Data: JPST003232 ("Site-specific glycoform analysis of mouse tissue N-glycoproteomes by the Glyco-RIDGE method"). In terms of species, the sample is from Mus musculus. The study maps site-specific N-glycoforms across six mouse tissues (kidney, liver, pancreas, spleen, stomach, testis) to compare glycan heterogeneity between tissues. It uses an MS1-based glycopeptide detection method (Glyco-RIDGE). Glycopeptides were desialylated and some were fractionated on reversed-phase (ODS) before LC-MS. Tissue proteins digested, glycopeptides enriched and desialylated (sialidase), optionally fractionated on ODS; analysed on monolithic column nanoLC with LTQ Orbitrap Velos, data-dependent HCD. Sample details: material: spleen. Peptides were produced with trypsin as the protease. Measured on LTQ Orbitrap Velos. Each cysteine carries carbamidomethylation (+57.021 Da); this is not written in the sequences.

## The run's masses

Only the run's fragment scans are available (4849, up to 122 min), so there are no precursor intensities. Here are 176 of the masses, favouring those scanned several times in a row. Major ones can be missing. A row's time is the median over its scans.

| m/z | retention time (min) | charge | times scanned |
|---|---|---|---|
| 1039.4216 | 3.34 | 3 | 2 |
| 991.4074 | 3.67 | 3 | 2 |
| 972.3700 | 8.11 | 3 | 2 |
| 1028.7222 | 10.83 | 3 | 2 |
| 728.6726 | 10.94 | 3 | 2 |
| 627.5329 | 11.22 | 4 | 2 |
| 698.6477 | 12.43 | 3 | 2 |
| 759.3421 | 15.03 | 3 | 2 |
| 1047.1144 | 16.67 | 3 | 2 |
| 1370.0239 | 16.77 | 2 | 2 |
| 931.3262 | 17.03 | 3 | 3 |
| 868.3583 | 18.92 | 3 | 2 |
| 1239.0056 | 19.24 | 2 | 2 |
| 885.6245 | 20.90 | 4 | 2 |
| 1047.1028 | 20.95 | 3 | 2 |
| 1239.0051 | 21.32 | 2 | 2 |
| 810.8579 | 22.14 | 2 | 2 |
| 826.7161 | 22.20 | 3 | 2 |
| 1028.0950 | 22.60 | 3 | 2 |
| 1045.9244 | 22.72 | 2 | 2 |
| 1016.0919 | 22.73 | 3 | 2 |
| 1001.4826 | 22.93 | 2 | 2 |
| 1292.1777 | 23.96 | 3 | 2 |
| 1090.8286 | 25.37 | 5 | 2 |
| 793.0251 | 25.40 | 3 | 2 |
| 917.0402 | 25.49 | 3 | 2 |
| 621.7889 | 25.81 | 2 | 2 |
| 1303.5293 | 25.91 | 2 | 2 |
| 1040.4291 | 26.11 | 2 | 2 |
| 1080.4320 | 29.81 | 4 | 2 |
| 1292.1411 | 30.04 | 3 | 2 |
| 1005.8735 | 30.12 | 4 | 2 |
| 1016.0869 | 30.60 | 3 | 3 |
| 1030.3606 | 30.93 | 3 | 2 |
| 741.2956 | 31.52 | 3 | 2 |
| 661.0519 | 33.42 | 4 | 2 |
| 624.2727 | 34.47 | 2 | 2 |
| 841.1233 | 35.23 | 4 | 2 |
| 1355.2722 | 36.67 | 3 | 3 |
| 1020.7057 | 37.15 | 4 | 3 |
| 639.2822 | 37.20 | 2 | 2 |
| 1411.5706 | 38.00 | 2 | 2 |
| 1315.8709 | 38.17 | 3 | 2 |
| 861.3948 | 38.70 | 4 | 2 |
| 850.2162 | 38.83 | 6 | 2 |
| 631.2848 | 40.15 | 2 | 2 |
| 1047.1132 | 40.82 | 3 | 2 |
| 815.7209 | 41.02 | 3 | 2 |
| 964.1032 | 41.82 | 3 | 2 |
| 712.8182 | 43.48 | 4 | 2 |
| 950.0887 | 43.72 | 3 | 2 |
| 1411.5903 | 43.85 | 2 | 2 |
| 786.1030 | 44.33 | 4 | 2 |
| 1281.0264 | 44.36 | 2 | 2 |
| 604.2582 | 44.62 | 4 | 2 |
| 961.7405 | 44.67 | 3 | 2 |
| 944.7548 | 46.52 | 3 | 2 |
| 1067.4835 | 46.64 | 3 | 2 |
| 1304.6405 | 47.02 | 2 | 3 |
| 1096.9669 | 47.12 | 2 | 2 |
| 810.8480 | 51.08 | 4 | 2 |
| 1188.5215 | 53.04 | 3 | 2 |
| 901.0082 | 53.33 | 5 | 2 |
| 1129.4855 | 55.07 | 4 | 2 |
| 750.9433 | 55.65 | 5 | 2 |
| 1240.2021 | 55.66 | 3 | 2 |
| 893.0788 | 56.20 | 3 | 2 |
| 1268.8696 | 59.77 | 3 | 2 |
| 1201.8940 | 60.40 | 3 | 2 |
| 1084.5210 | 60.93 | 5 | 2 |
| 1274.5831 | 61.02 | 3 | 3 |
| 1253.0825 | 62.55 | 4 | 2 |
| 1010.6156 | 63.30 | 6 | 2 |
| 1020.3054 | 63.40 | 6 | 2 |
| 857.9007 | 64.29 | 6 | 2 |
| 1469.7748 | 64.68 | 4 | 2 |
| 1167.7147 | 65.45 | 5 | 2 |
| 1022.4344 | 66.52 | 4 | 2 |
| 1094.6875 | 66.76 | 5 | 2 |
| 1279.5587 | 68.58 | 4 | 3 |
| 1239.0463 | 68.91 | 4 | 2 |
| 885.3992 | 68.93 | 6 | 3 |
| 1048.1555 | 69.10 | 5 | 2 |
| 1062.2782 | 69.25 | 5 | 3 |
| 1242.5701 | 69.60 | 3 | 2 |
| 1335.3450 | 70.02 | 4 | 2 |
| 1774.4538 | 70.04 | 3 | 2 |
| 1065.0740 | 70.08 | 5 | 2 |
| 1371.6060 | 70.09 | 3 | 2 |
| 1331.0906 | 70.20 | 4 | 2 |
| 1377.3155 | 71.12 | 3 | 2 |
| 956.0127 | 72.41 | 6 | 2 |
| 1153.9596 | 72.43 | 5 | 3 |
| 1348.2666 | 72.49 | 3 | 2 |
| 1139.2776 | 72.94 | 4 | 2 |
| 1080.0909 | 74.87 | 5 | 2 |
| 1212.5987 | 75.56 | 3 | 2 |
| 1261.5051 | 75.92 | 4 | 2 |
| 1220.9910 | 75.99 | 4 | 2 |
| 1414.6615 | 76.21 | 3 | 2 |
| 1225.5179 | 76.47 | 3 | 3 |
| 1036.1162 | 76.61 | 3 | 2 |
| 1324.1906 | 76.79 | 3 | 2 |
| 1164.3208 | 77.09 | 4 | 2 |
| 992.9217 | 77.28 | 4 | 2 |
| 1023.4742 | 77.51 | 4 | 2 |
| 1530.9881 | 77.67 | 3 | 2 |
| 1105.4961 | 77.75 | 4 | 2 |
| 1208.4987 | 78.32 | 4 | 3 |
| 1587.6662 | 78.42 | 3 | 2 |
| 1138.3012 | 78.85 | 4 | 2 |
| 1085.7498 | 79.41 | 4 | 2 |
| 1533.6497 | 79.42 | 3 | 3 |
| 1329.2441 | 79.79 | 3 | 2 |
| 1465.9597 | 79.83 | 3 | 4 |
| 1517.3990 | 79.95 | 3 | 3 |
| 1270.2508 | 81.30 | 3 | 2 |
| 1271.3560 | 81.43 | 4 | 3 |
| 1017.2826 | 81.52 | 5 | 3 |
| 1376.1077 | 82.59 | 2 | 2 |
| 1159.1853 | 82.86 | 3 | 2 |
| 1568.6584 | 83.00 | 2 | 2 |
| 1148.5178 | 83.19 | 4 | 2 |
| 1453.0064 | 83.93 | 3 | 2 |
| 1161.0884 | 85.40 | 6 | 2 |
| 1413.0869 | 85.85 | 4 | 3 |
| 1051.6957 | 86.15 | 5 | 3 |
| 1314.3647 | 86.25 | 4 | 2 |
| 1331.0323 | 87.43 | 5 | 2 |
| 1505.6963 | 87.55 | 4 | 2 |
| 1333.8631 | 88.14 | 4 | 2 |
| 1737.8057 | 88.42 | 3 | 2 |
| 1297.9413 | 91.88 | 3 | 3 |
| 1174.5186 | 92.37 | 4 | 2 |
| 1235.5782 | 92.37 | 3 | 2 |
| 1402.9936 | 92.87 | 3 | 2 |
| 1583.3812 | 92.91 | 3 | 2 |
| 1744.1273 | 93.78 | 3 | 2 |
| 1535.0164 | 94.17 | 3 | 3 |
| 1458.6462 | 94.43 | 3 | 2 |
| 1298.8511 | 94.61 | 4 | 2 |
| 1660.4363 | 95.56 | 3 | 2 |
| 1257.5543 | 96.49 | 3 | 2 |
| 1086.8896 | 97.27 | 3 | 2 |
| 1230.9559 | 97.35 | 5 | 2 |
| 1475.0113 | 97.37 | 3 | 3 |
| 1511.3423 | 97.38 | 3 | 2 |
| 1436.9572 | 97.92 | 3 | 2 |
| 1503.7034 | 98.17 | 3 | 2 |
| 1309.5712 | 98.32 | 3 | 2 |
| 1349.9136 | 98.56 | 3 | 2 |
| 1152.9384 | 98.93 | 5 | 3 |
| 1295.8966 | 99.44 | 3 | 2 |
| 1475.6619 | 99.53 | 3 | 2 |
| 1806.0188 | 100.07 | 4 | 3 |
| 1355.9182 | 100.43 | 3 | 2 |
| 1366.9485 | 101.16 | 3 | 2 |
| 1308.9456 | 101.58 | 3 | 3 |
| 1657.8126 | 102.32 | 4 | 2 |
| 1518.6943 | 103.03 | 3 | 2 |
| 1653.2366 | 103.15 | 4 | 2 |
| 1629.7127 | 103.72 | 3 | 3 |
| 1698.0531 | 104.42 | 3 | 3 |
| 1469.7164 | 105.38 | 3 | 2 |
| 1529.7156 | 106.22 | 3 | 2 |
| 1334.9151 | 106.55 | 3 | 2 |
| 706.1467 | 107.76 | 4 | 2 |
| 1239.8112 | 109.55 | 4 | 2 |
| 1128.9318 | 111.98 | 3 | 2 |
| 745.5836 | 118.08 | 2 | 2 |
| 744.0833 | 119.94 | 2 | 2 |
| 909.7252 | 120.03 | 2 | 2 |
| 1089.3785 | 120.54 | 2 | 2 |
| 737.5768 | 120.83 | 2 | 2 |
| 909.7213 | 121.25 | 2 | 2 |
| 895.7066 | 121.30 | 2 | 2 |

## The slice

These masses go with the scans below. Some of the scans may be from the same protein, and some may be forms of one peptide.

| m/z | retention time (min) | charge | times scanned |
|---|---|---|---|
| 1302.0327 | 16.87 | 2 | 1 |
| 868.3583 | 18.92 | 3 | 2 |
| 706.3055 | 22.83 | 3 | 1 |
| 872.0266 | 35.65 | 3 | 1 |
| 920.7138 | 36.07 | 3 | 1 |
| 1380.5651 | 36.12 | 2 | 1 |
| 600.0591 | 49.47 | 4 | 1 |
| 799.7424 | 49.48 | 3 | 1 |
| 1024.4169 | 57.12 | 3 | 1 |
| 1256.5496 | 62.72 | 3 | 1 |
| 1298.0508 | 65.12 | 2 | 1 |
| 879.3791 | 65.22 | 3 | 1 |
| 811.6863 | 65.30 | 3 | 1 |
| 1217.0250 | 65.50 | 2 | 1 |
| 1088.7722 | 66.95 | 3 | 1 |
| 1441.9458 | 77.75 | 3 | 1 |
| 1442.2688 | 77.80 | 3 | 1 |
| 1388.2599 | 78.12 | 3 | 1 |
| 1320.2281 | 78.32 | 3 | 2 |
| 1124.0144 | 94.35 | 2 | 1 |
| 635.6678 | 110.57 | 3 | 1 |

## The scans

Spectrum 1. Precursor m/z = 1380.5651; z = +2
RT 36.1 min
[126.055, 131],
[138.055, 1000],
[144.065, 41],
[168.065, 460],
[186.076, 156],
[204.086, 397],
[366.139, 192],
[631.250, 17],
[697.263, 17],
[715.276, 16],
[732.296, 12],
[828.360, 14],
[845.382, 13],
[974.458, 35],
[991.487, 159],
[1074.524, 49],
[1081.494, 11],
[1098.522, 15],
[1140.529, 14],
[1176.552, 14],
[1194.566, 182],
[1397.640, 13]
Proposed sequence: LGACNDTLK with an N-glycan of about 1769 Da, composition not settled
Match confidence: probable
Fragment annotation:
138.06,HexNAc fragment
144.07,HexNAc fragment
168.07,HexNAc-2H2O
186.08,HexNAc-H2O
204.09,HexNAc
366.14,HexHexNAc
631.25,b6
715.28,b7-NH3
732.30,b7
828.36,b8-NH3
845.38,b8
991.49,Y0
1194.57,Y1
1397.64,Y2

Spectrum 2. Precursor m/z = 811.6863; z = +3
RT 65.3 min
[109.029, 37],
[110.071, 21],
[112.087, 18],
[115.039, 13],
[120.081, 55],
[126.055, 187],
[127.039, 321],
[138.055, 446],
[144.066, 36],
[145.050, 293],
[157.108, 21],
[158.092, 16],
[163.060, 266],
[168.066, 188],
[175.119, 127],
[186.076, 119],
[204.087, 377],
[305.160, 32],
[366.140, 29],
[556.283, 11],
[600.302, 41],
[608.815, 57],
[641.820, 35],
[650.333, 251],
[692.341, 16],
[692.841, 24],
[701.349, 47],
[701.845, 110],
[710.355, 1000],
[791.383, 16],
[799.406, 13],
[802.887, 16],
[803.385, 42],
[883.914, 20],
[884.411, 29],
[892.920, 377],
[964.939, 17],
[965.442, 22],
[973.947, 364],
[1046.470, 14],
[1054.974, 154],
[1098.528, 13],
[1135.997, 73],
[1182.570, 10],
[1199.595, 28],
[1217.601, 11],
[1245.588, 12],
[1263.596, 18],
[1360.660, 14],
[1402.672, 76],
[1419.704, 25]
Proposed sequence: RFN(+1216.42)GSVSFFR
Match confidence: probable
Fragment annotation:
112.09,R-NH3 immonium
120.08,F immonium
138.06,HexNAc fragment
144.07,HexNAc fragment
157.11,y1-H2O
158.09,y1-NH3
168.07,HexNAc-2H2O
175.12,y1
186.08,HexNAc-H2O
204.09,HexNAc
305.16,y2-NH3
366.14,HexHexNAc
556.28,y4
608.82,Y0++
710.36,Y1++
799.41,y7
892.92,Y3++
973.95,Y4++
1054.97,Y5++
1419.70,Y1

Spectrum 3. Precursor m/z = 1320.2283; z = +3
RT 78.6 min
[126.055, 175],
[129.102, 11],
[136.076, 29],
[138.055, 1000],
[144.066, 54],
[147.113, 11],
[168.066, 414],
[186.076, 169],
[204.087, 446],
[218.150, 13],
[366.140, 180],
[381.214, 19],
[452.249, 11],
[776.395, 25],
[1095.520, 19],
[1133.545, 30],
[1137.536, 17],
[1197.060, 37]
Proposed sequence: YELRVDLEDFENNTAYAK carrying about 1769 Da of N-glycan of unsettled composition
Match confidence: probable
Fragment annotation:
129.10,y1-H2O
136.08,Y immonium
138.06,HexNAc fragment
144.07,HexNAc fragment
147.11,y1
168.07,HexNAc-2H2O
186.08,HexNAc-H2O
204.09,HexNAc
218.15,y2
366.14,HexHexNAc
381.21,y3
452.25,y4
776.40,b6
1095.52,Y0++
1133.55,b9
1197.06,Y1++

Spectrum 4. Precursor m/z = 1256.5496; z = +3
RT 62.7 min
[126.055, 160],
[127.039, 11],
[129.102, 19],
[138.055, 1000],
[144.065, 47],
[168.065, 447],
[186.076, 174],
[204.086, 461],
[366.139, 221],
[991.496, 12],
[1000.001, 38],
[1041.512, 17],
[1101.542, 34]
Proposed sequence: unidentified

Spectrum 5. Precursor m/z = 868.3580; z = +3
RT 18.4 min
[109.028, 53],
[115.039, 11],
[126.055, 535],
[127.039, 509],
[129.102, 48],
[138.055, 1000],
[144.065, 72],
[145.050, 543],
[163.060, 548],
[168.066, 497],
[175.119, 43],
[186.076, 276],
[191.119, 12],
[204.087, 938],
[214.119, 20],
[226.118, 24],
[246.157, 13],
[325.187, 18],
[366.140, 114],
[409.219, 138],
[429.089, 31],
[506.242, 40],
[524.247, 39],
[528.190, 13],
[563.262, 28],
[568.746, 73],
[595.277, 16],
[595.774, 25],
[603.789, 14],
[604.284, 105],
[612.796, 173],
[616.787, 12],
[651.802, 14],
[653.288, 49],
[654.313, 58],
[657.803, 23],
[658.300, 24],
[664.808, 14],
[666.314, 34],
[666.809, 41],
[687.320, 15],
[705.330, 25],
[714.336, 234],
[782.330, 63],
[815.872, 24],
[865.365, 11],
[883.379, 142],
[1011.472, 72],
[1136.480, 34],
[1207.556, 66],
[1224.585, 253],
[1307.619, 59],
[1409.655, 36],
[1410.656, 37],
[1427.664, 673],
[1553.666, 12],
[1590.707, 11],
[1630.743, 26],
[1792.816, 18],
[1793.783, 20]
Proposed sequence: VN(+1378.48)KTEEDYAR
Match confidence: probable
Fragment annotation:
138.06,HexNAc fragment
144.07,HexNAc fragment
168.07,HexNAc-2H2O
175.12,y1
186.08,HexNAc-H2O
204.09,HexNAc
214.12,b2
246.16,y2
325.19,b3-NH3
366.14,HexHexNAc
409.22,y3
506.24,y8++
524.25,y4
528.19,Hex2HexNAc
563.26,y9++
612.80,Y0++
653.29,y5
714.34,Y1++
782.33,y6
815.87,Y2++
865.37,y7-H2O
883.38,y7
1011.47,y8
1224.59,Y0
1427.66,Y1
1630.74,Y2

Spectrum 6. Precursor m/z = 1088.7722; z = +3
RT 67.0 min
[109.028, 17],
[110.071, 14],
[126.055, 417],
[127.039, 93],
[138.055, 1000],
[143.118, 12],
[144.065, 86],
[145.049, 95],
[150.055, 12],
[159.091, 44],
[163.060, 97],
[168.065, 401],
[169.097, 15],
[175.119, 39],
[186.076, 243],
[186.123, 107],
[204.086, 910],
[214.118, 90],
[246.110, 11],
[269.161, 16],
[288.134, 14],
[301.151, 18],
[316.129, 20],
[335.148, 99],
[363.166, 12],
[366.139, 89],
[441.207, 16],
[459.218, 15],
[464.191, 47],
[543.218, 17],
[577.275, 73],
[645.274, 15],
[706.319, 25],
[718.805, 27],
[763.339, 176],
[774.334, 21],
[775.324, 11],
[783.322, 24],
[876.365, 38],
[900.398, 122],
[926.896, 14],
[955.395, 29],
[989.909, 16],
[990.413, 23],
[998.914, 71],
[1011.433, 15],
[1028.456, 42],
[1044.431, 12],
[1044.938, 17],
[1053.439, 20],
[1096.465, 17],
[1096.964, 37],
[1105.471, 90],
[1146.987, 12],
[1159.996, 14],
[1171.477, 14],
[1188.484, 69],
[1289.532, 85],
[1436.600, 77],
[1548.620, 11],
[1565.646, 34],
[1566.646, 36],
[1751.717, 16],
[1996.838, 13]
Proposed sequence: no confident match

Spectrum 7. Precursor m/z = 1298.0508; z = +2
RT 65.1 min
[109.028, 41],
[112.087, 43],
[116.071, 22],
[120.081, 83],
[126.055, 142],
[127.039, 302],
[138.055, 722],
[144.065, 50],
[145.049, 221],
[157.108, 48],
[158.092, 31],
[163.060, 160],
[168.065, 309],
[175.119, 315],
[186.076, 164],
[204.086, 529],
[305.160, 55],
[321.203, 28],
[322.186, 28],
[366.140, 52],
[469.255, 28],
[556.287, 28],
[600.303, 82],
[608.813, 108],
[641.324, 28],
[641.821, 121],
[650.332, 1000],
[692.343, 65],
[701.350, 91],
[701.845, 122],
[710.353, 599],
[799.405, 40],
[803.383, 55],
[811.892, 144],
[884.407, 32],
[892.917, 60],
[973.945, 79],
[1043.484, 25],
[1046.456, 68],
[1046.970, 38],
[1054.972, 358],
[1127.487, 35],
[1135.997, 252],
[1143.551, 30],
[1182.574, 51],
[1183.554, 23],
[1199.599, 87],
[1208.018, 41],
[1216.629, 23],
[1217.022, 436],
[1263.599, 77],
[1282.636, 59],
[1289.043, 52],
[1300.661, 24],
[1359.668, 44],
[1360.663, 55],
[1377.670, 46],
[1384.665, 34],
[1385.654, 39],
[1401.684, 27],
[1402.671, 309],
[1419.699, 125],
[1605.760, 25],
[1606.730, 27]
Proposed sequence: RFN(+1378.48)GSVSFFR
Match confidence: probable
Fragment annotation:
112.09,R-NH3 immonium
120.08,F immonium
138.06,HexNAc fragment
144.07,HexNAc fragment
157.11,y1-H2O
158.09,y1-NH3
168.07,HexNAc-2H2O
175.12,y1
186.08,HexNAc-H2O
204.09,HexNAc
305.16,y2-NH3
322.19,y2
366.14,HexHexNAc
469.26,y3
556.29,y4
608.81,Y0++
710.35,Y1++
799.41,y7
811.89,Y2++
892.92,Y3++
973.95,Y4++
1043.48,y9-NH3
1054.97,Y5++
1216.63,Y0
1419.70,Y1

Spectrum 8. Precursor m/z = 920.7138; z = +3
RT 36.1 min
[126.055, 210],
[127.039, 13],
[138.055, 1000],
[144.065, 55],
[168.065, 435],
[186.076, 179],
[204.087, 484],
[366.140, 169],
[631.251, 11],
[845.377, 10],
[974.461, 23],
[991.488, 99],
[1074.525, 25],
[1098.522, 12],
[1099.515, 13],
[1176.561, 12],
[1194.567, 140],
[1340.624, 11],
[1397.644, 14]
Proposed sequence: LGACN(+1768.64)DTLK
Match confidence: probable
Fragment annotation:
138.06,HexNAc fragment
144.07,HexNAc fragment
168.07,HexNAc-2H2O
186.08,HexNAc-H2O
204.09,HexNAc
366.14,HexHexNAc
631.25,b6
845.38,b8
991.49,Y0
1194.57,Y1
1340.62,Y1+Fuc
1397.64,Y2

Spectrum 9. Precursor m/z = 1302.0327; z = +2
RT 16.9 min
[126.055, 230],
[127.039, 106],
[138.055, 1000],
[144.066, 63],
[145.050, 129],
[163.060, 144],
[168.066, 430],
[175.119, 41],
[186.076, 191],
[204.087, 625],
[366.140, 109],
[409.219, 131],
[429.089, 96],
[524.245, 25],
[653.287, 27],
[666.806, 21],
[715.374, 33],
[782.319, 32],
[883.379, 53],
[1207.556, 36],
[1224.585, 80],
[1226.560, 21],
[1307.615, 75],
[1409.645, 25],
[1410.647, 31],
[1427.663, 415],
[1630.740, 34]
Proposed sequence: VN(+1378.48)KTEEDYAR
Match confidence: probable
Fragment annotation:
138.06,HexNAc fragment
144.07,HexNAc fragment
168.07,HexNAc-2H2O
175.12,y1
186.08,HexNAc-H2O
204.09,HexNAc
366.14,HexHexNAc
409.22,y3
524.25,y4
653.29,y5
883.38,y7
1224.59,Y0
1427.66,Y1
1630.74,Y2

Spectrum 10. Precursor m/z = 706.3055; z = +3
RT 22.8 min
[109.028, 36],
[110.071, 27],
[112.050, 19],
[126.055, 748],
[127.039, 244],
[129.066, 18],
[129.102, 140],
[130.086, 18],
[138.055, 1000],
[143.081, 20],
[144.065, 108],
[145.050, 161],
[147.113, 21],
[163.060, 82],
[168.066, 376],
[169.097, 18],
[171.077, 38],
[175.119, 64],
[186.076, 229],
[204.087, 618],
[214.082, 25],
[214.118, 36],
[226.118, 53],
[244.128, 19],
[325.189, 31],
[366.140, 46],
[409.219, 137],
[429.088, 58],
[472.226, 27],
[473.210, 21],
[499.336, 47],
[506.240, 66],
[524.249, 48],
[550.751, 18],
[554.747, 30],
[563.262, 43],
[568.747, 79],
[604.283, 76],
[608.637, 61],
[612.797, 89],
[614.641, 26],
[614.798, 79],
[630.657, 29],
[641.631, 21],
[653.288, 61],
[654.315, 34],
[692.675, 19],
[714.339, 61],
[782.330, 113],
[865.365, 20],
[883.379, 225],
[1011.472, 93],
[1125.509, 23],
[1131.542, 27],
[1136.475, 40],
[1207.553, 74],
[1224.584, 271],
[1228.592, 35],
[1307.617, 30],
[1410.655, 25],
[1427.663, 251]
Proposed sequence: VN(+892.32)KTEEDYAR
Match confidence: probable
Fragment annotation:
138.06,HexNAc fragment
144.07,HexNAc fragment
168.07,HexNAc-2H2O
175.12,y1
186.08,HexNAc-H2O
204.09,HexNAc
214.12,b2
325.19,b3-NH3
366.14,HexHexNAc
409.22,y3
506.24,y8++
524.25,y4
554.75,y9-NH3++
563.26,y9++
612.80,Y0++
653.29,y5
714.34,Y1++
782.33,y6
865.37,y7-H2O
883.38,y7
1011.47,y8
1125.51,y9
1224.58,Y0
1427.66,Y1

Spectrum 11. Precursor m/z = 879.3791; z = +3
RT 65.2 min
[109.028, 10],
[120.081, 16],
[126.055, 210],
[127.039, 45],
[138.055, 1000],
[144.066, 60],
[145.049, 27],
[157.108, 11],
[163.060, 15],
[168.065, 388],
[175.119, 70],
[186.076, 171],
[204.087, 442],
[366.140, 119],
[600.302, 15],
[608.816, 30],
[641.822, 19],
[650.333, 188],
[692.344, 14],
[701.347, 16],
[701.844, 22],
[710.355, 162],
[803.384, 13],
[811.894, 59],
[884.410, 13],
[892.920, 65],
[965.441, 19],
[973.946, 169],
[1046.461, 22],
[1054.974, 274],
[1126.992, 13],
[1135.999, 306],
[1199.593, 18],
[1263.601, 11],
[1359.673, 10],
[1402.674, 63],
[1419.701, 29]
Proposed sequence: none found

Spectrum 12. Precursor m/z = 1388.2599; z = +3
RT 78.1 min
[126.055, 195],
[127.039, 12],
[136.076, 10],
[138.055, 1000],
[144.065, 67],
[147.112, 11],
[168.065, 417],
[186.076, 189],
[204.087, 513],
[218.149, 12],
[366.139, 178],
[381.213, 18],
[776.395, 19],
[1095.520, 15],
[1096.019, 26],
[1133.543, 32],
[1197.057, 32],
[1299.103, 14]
Proposed sequence: YELRVDLEDFENNTAYAK with an N-glycan of about 1972 Da, composition not settled, taking the precursor as the M+1 isotope peak
Match confidence: probable
Fragment annotation:
136.08,Y immonium
138.06,HexNAc fragment
144.07,HexNAc fragment
147.11,y1
168.07,HexNAc-2H2O
186.08,HexNAc-H2O
204.09,HexNAc
218.15,y2
366.14,HexHexNAc
381.21,y3
776.40,b6
1095.52,Y0++
1096.02,Y0++ M+1
1133.54,b9
1197.06,Y1++

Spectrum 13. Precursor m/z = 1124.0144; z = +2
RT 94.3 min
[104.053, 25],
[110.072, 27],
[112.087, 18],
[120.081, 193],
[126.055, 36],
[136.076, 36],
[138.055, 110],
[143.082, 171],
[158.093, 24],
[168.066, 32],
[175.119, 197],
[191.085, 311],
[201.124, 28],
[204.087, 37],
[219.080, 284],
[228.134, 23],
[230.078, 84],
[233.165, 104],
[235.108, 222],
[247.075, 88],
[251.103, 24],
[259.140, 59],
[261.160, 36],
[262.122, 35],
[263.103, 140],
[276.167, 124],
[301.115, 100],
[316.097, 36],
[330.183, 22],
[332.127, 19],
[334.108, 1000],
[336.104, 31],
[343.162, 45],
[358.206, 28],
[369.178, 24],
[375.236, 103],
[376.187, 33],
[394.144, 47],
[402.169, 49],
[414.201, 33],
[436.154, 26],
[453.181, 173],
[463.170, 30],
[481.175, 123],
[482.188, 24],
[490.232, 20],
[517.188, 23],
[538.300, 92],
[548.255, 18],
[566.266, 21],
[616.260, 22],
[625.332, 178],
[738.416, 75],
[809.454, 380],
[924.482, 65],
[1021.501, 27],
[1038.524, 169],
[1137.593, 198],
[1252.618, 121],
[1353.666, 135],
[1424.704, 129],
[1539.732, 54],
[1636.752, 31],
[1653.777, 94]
Proposed sequence: SMDFINDATDVNDALSYVTR
Match confidence: confident
Fragment annotation:
104.05,M immonium
112.09,R-NH3 immonium
120.08,F immonium
136.08,Y immonium
158.09,y1-NH3
175.12,y1
191.09,a2
201.12,internal-LS
219.08,b2
228.13,internal-IN
230.08,internal-ND
233.17,internal-FI-CO
235.11,internal-DF-CO
247.08,internal-MD
251.10,internal-SY
259.14,y2-NH3
261.16,internal-FI
263.10,internal-DF
276.17,y2
301.12,internal-NDA
316.10,b3-H2O
334.11,b3
343.16,internal-IND
358.21,y3-NH3
375.24,y3
376.19,internal-DFI
394.14,internal-MDF
414.20,internal-INDA
453.18,a4
463.17,b4-H2O
481.18,b4
490.23,internal-DFIN
538.30,y4
625.33,y5
738.42,y6
809.45,y7
924.48,y8
1021.50,y9-NH3
1038.52,y9
1137.59,y10
1252.62,y11
1353.67,y12
1424.70,y13
1539.73,y14
1636.75,y15-NH3
1653.78,y15

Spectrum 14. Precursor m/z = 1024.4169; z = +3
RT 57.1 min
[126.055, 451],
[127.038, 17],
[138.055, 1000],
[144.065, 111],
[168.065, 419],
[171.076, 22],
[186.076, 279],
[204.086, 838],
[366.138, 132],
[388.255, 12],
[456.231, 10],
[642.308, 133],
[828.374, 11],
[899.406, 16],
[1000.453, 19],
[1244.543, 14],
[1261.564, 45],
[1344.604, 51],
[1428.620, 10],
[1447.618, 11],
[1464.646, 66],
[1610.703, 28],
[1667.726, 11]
Proposed sequence: N(+1809.67)FTAADWGHSR
Match confidence: probable
Fragment annotation:
138.06,HexNAc fragment
144.07,HexNAc fragment
168.07,HexNAc-2H2O
186.08,HexNAc-H2O
204.09,HexNAc
366.14,HexHexNAc
456.23,y4
642.31,y5
828.37,y7
899.41,y8
1000.45,y9
1261.56,Y0
1464.65,Y1
1610.70,Y1+Fuc
1667.73,Y2

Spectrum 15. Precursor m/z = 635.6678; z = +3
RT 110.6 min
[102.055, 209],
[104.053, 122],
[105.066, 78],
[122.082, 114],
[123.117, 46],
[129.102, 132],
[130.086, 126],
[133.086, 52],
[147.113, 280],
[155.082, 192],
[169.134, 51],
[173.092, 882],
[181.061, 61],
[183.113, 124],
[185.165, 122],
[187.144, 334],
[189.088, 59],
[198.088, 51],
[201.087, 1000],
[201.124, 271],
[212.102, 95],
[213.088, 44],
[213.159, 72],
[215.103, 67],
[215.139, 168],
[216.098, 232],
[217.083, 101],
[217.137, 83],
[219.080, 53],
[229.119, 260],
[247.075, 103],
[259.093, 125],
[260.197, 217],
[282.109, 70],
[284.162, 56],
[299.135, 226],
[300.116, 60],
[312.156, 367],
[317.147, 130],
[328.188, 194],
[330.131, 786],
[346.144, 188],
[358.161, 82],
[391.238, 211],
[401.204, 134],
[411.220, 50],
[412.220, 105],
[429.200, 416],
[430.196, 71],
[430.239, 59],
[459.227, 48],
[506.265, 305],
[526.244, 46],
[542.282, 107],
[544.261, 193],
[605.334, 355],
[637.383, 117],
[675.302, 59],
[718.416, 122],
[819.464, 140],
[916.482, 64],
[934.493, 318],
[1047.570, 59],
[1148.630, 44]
Proposed sequence: AEEVISQTIDTIVDMIK
Match confidence: confident
Fragment annotation:
102.06,E immonium
104.05,M immonium
129.10,y1-H2O
130.09,y1-NH3
147.11,y1
173.09,a2
183.11,internal-IS-H2O
185.17,internal-VI-CO
187.14,internal-TI-CO
189.09,internal-DT-CO
198.09,internal-SQ-H2O
201.09,b2
201.12,internal-IS
213.16,internal-VI
215.10,internal-VD
215.14,internal-TI
216.10,internal-SQ
217.08,internal-DT
219.08,internal-DM-CO
229.12,internal-EV
247.08,internal-DM
259.09,internal-EE
260.20,y2
299.14,internal-SQT-H2O
317.15,internal-SQT
328.19,internal-IVD
330.13,b3
346.14,internal-VDM
358.16,internal-EEV
391.24,y3
401.20,a4
429.20,b4
459.23,internal-IVDM
506.27,y4
542.28,b5
605.33,y5
718.42,y6
819.46,y7
916.48,y8-H2O
934.49,y8
1047.57,y9
1148.63,y10

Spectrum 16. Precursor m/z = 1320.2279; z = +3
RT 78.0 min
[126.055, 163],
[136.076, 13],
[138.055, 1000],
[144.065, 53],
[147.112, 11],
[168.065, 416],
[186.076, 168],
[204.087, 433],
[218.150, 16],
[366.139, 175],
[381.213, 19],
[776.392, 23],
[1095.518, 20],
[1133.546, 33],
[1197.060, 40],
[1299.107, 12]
Proposed sequence: YELRVDLEDFENNTAYAK with an N-glycan of about 1769 Da, composition not settled
Match confidence: probable
Fragment annotation:
136.08,Y immonium
138.06,HexNAc fragment
144.07,HexNAc fragment
147.11,y1
168.07,HexNAc-2H2O
186.08,HexNAc-H2O
204.09,HexNAc
218.15,y2
366.14,HexHexNAc
381.21,y3
776.39,b6
1095.52,Y0++
1133.55,b9
1197.06,Y1++

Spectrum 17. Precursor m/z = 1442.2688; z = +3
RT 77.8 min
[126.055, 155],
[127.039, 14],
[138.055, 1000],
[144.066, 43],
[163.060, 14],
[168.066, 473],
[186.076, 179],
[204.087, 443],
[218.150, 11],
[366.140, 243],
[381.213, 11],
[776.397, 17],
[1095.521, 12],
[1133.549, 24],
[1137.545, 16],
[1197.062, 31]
Proposed sequence: YELRVDLEDFENNTAYAK with an N-glycan of about 2134 Da, composition not settled, taking the precursor as the M+1 isotope peak
Match confidence: probable
Fragment annotation:
138.06,HexNAc fragment
144.07,HexNAc fragment
168.07,HexNAc-2H2O
186.08,HexNAc-H2O
204.09,HexNAc
218.15,y2
366.14,HexHexNAc
381.21,y3
776.40,b6
1095.52,Y0++
1133.55,b9
1197.06,Y1++

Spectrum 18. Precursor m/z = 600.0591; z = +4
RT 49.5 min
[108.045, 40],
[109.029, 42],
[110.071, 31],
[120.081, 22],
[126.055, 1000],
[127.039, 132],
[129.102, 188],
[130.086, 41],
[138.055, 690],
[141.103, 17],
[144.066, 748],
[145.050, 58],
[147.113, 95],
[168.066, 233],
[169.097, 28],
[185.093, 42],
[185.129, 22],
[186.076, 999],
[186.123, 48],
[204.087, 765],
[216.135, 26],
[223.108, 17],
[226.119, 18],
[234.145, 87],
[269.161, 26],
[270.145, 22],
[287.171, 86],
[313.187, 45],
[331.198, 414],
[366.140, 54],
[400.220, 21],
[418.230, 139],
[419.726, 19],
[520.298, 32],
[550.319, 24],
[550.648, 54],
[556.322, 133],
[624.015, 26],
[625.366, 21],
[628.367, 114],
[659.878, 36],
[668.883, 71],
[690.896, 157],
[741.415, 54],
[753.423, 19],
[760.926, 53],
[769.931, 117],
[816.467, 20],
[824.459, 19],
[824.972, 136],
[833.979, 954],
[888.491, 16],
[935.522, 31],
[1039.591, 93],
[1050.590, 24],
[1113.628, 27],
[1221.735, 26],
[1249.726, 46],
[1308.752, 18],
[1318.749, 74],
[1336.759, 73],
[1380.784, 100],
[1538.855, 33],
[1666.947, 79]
Proposed sequence: KGTPAVSRIEPLSPSK with O-linked sugar of composition HexNAc2Hex2 (+730.264 Da) (unlocalised)
Match confidence: probable
Fragment annotation:
129.10,y1-H2O
130.09,y1-NH3
138.06,HexNAc fragment
144.07,HexNAc fragment
147.11,y1
168.07,HexNAc-2H2O
169.10,b2-NH3
185.09,internal-SP
186.08,HexNAc-H2O
186.12,b2
204.09,HexNAc
216.14,y2-H2O
234.15,y2
269.16,b3-H2O
270.15,b3-NH3
287.17,b3
313.19,y3-H2O
331.20,y3
366.14,HexHexNAc
400.22,y4-H2O
418.23,y4
520.30,b10++
556.32,Y0+++
624.02,Y1+++
625.37,b12++
628.37,y6
659.88,b13-H2O++
668.88,b13++
690.90,y13++
741.42,y14++
760.93,b15++
769.93,y15++
833.98,Y0++
935.52,Y1++
1039.59,b10
1113.63,y10
1221.74,a12
1249.73,b12
1318.75,b13-H2O
1336.76,b13
1380.78,y13
1538.86,y15
1666.95,Y0

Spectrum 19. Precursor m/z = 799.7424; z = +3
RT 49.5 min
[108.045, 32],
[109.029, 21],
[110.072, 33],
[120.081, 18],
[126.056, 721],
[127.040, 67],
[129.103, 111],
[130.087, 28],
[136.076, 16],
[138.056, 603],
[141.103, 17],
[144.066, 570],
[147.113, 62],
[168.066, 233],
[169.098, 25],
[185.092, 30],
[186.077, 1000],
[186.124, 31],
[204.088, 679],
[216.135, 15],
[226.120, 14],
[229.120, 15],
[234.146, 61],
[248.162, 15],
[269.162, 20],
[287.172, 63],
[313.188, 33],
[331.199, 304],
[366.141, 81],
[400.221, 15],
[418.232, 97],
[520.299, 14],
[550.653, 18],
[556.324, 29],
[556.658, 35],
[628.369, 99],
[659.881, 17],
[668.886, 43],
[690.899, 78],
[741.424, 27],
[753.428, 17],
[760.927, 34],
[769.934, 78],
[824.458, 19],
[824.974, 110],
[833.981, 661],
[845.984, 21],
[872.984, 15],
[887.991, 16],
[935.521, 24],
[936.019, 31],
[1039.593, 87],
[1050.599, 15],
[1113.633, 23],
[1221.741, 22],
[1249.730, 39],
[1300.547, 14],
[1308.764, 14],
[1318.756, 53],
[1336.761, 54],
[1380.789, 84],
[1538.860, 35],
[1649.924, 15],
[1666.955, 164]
Proposed sequence: KGTPAVSRIEPLSPSK with O-linked sugar of composition HexNAc2Hex2 (+730.264 Da); the site is not settled
Match confidence: probable
Fragment annotation:
129.10,y1-H2O
130.09,y1-NH3
138.06,HexNAc fragment
144.07,HexNAc fragment
147.11,y1
168.07,HexNAc-2H2O
169.10,b2-NH3
185.09,internal-SP
186.08,HexNAc-H2O
186.12,b2
204.09,HexNAc
216.14,y2-H2O
234.15,y2
269.16,b3-H2O
287.17,b3
313.19,y3-H2O
331.20,y3
366.14,HexHexNAc
400.22,y4-H2O
418.23,y4
520.30,b10++
556.32,Y0+++
556.66,Y0+++ M+1
628.37,y6
659.88,b13-H2O++
668.89,b13++
690.90,y13++
741.42,y14++
760.93,b15++
769.93,y15++
833.98,Y0++
935.52,Y1++
936.02,Y1++ M+1
1039.59,b10
1113.63,y10
1221.74,a12
1249.73,b12
1308.76,a13
1318.76,b13-H2O
1336.76,b13
1380.79,y13
1538.86,y15
1666.96,Y0

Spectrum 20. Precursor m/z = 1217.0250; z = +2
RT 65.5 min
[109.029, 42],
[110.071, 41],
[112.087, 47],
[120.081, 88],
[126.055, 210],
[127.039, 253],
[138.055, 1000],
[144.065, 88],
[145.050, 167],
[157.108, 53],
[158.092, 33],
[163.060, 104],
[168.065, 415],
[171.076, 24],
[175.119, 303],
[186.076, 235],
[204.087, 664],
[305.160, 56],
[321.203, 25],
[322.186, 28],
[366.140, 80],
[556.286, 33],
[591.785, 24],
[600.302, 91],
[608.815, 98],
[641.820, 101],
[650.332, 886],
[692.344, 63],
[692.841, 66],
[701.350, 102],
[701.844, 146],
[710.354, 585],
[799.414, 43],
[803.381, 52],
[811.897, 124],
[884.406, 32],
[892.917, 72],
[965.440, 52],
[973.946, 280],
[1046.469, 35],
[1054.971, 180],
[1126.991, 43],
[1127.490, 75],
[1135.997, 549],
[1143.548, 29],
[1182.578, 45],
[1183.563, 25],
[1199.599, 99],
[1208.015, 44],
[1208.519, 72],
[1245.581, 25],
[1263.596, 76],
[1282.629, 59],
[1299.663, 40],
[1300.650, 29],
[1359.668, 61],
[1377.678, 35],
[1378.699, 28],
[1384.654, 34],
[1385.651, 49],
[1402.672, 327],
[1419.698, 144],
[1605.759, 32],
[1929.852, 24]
Proposed sequence: RFN(+1216.42)GSVSFFR
Match confidence: probable
Fragment annotation:
112.09,R-NH3 immonium
120.08,F immonium
138.06,HexNAc fragment
144.07,HexNAc fragment
157.11,y1-H2O
158.09,y1-NH3
168.07,HexNAc-2H2O
175.12,y1
186.08,HexNAc-H2O
204.09,HexNAc
305.16,y2-NH3
322.19,y2
366.14,HexHexNAc
556.29,y4
608.82,Y0++
710.35,Y1++
799.41,y7
811.90,Y2++
892.92,Y3++
973.95,Y4++
1054.97,Y5++
1419.70,Y1

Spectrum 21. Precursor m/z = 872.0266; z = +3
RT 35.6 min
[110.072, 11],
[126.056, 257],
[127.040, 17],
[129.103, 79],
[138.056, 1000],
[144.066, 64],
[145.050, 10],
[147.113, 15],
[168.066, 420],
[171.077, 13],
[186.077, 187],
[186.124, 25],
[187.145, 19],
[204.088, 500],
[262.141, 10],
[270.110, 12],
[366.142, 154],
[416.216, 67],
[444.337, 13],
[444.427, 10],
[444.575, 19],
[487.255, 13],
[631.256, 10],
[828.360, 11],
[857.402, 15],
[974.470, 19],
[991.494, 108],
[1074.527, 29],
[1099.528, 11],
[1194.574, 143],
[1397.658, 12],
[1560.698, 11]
Proposed sequence: LGACN(+1622.58)DTLK
Match confidence: probable
Fragment annotation:
129.10,y1-H2O
138.06,HexNAc fragment
144.07,HexNAc fragment
147.11,y1
168.07,HexNAc-2H2O
186.08,HexNAc-H2O
204.09,HexNAc
366.14,HexHexNAc
631.26,b6
828.36,b8-NH3
991.49,Y0
1194.57,Y1
1397.66,Y2

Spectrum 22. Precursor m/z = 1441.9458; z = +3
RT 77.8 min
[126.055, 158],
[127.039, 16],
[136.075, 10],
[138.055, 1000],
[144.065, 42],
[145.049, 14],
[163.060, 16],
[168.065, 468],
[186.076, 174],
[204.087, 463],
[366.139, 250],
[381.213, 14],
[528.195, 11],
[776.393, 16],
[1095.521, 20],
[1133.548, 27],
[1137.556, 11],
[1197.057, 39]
Proposed sequence: no peptide assigned

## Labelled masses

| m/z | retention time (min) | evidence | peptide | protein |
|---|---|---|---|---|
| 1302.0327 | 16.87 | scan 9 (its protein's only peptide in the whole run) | VN(+1378.48)KTEEDYAR | Creg1 (rests on one peptide) |
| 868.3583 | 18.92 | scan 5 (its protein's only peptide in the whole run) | VN(+1378.48)KTEEDYAR | Creg1 (rests on one peptide) |
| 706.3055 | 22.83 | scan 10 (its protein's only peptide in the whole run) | VN(+892.32)KTEEDYAR | Creg1 (rests on one peptide) |
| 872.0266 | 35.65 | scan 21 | LGACN(+1622.58)DTLK | Serpinc1 |
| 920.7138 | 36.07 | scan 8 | LGACN(+1768.64)DTLK | Serpinc1 |
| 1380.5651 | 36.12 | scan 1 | LGACNDTLK with an N-glycan of about 1769 Da, composition not settled | Serpinc1 |
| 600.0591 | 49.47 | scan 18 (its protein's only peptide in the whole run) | KGTPAVSRIEPLSPSK plus O-linked sugar of composition HexNAc2Hex2 (+730.264 Da), site not determined | Fxyd5 (rests on one peptide) |
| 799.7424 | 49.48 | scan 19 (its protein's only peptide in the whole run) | KGTPAVSRIEPLSPSK with O-linked sugar of composition HexNAc2Hex2 (+730.264 Da); the site is not settled | Fxyd5 (rests on one peptide) |
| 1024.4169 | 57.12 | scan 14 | N(+1809.67)FTAADWGHSR | Col6a1 |
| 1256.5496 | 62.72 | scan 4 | unknown | - |
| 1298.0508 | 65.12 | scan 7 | RFN(+1378.48)GSVSFFR | Mfap4 |
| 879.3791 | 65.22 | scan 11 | unknown | - |
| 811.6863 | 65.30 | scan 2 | RFN(+1216.42)GSVSFFR | Mfap4 |
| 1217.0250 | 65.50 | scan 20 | RFN(+1216.42)GSVSFFR | Mfap4 |
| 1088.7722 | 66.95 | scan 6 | unknown | - |
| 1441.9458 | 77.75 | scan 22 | unknown | - |
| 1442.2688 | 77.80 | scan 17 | YELRVDLEDFENNTAYAK, glycosylated (about 2134 Da of glycan, composition uncertain), taking the precursor as the M+1 isotope peak | Mfap4 |
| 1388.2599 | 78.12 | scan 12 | YELRVDLEDFENNTAYAK with an N-glycan of about 1972 Da, composition not settled, taking the precursor as the M+1 isotope peak | Mfap4 |
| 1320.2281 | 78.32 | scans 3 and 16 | YELRVDLEDFENNTAYAK with an N-glycan of about 1769 Da, composition not settled | Mfap4 |
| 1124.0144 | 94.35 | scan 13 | SMDFINDATDVNDALSYVTR | Col6a1 |
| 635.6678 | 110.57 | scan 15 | AEEVISQTIDTIVDMIK | Col6a1 |

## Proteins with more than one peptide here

- Scans 2, 3, 7, 12, 16, 17 and 20: 2 peptides of Microfibril-associated glycoprotein 4 (Mfap4, Q9D1H9). These scans cover residues 87-96 and 128-145 of its 257 residues.
- Scans 13, 14 and 15: 3 peptides of Collagen alpha-1(VI) chain (Col6a1, Q04857). These scans cover residues 211-221, 223-239 and 903-922 of its 1025 residues.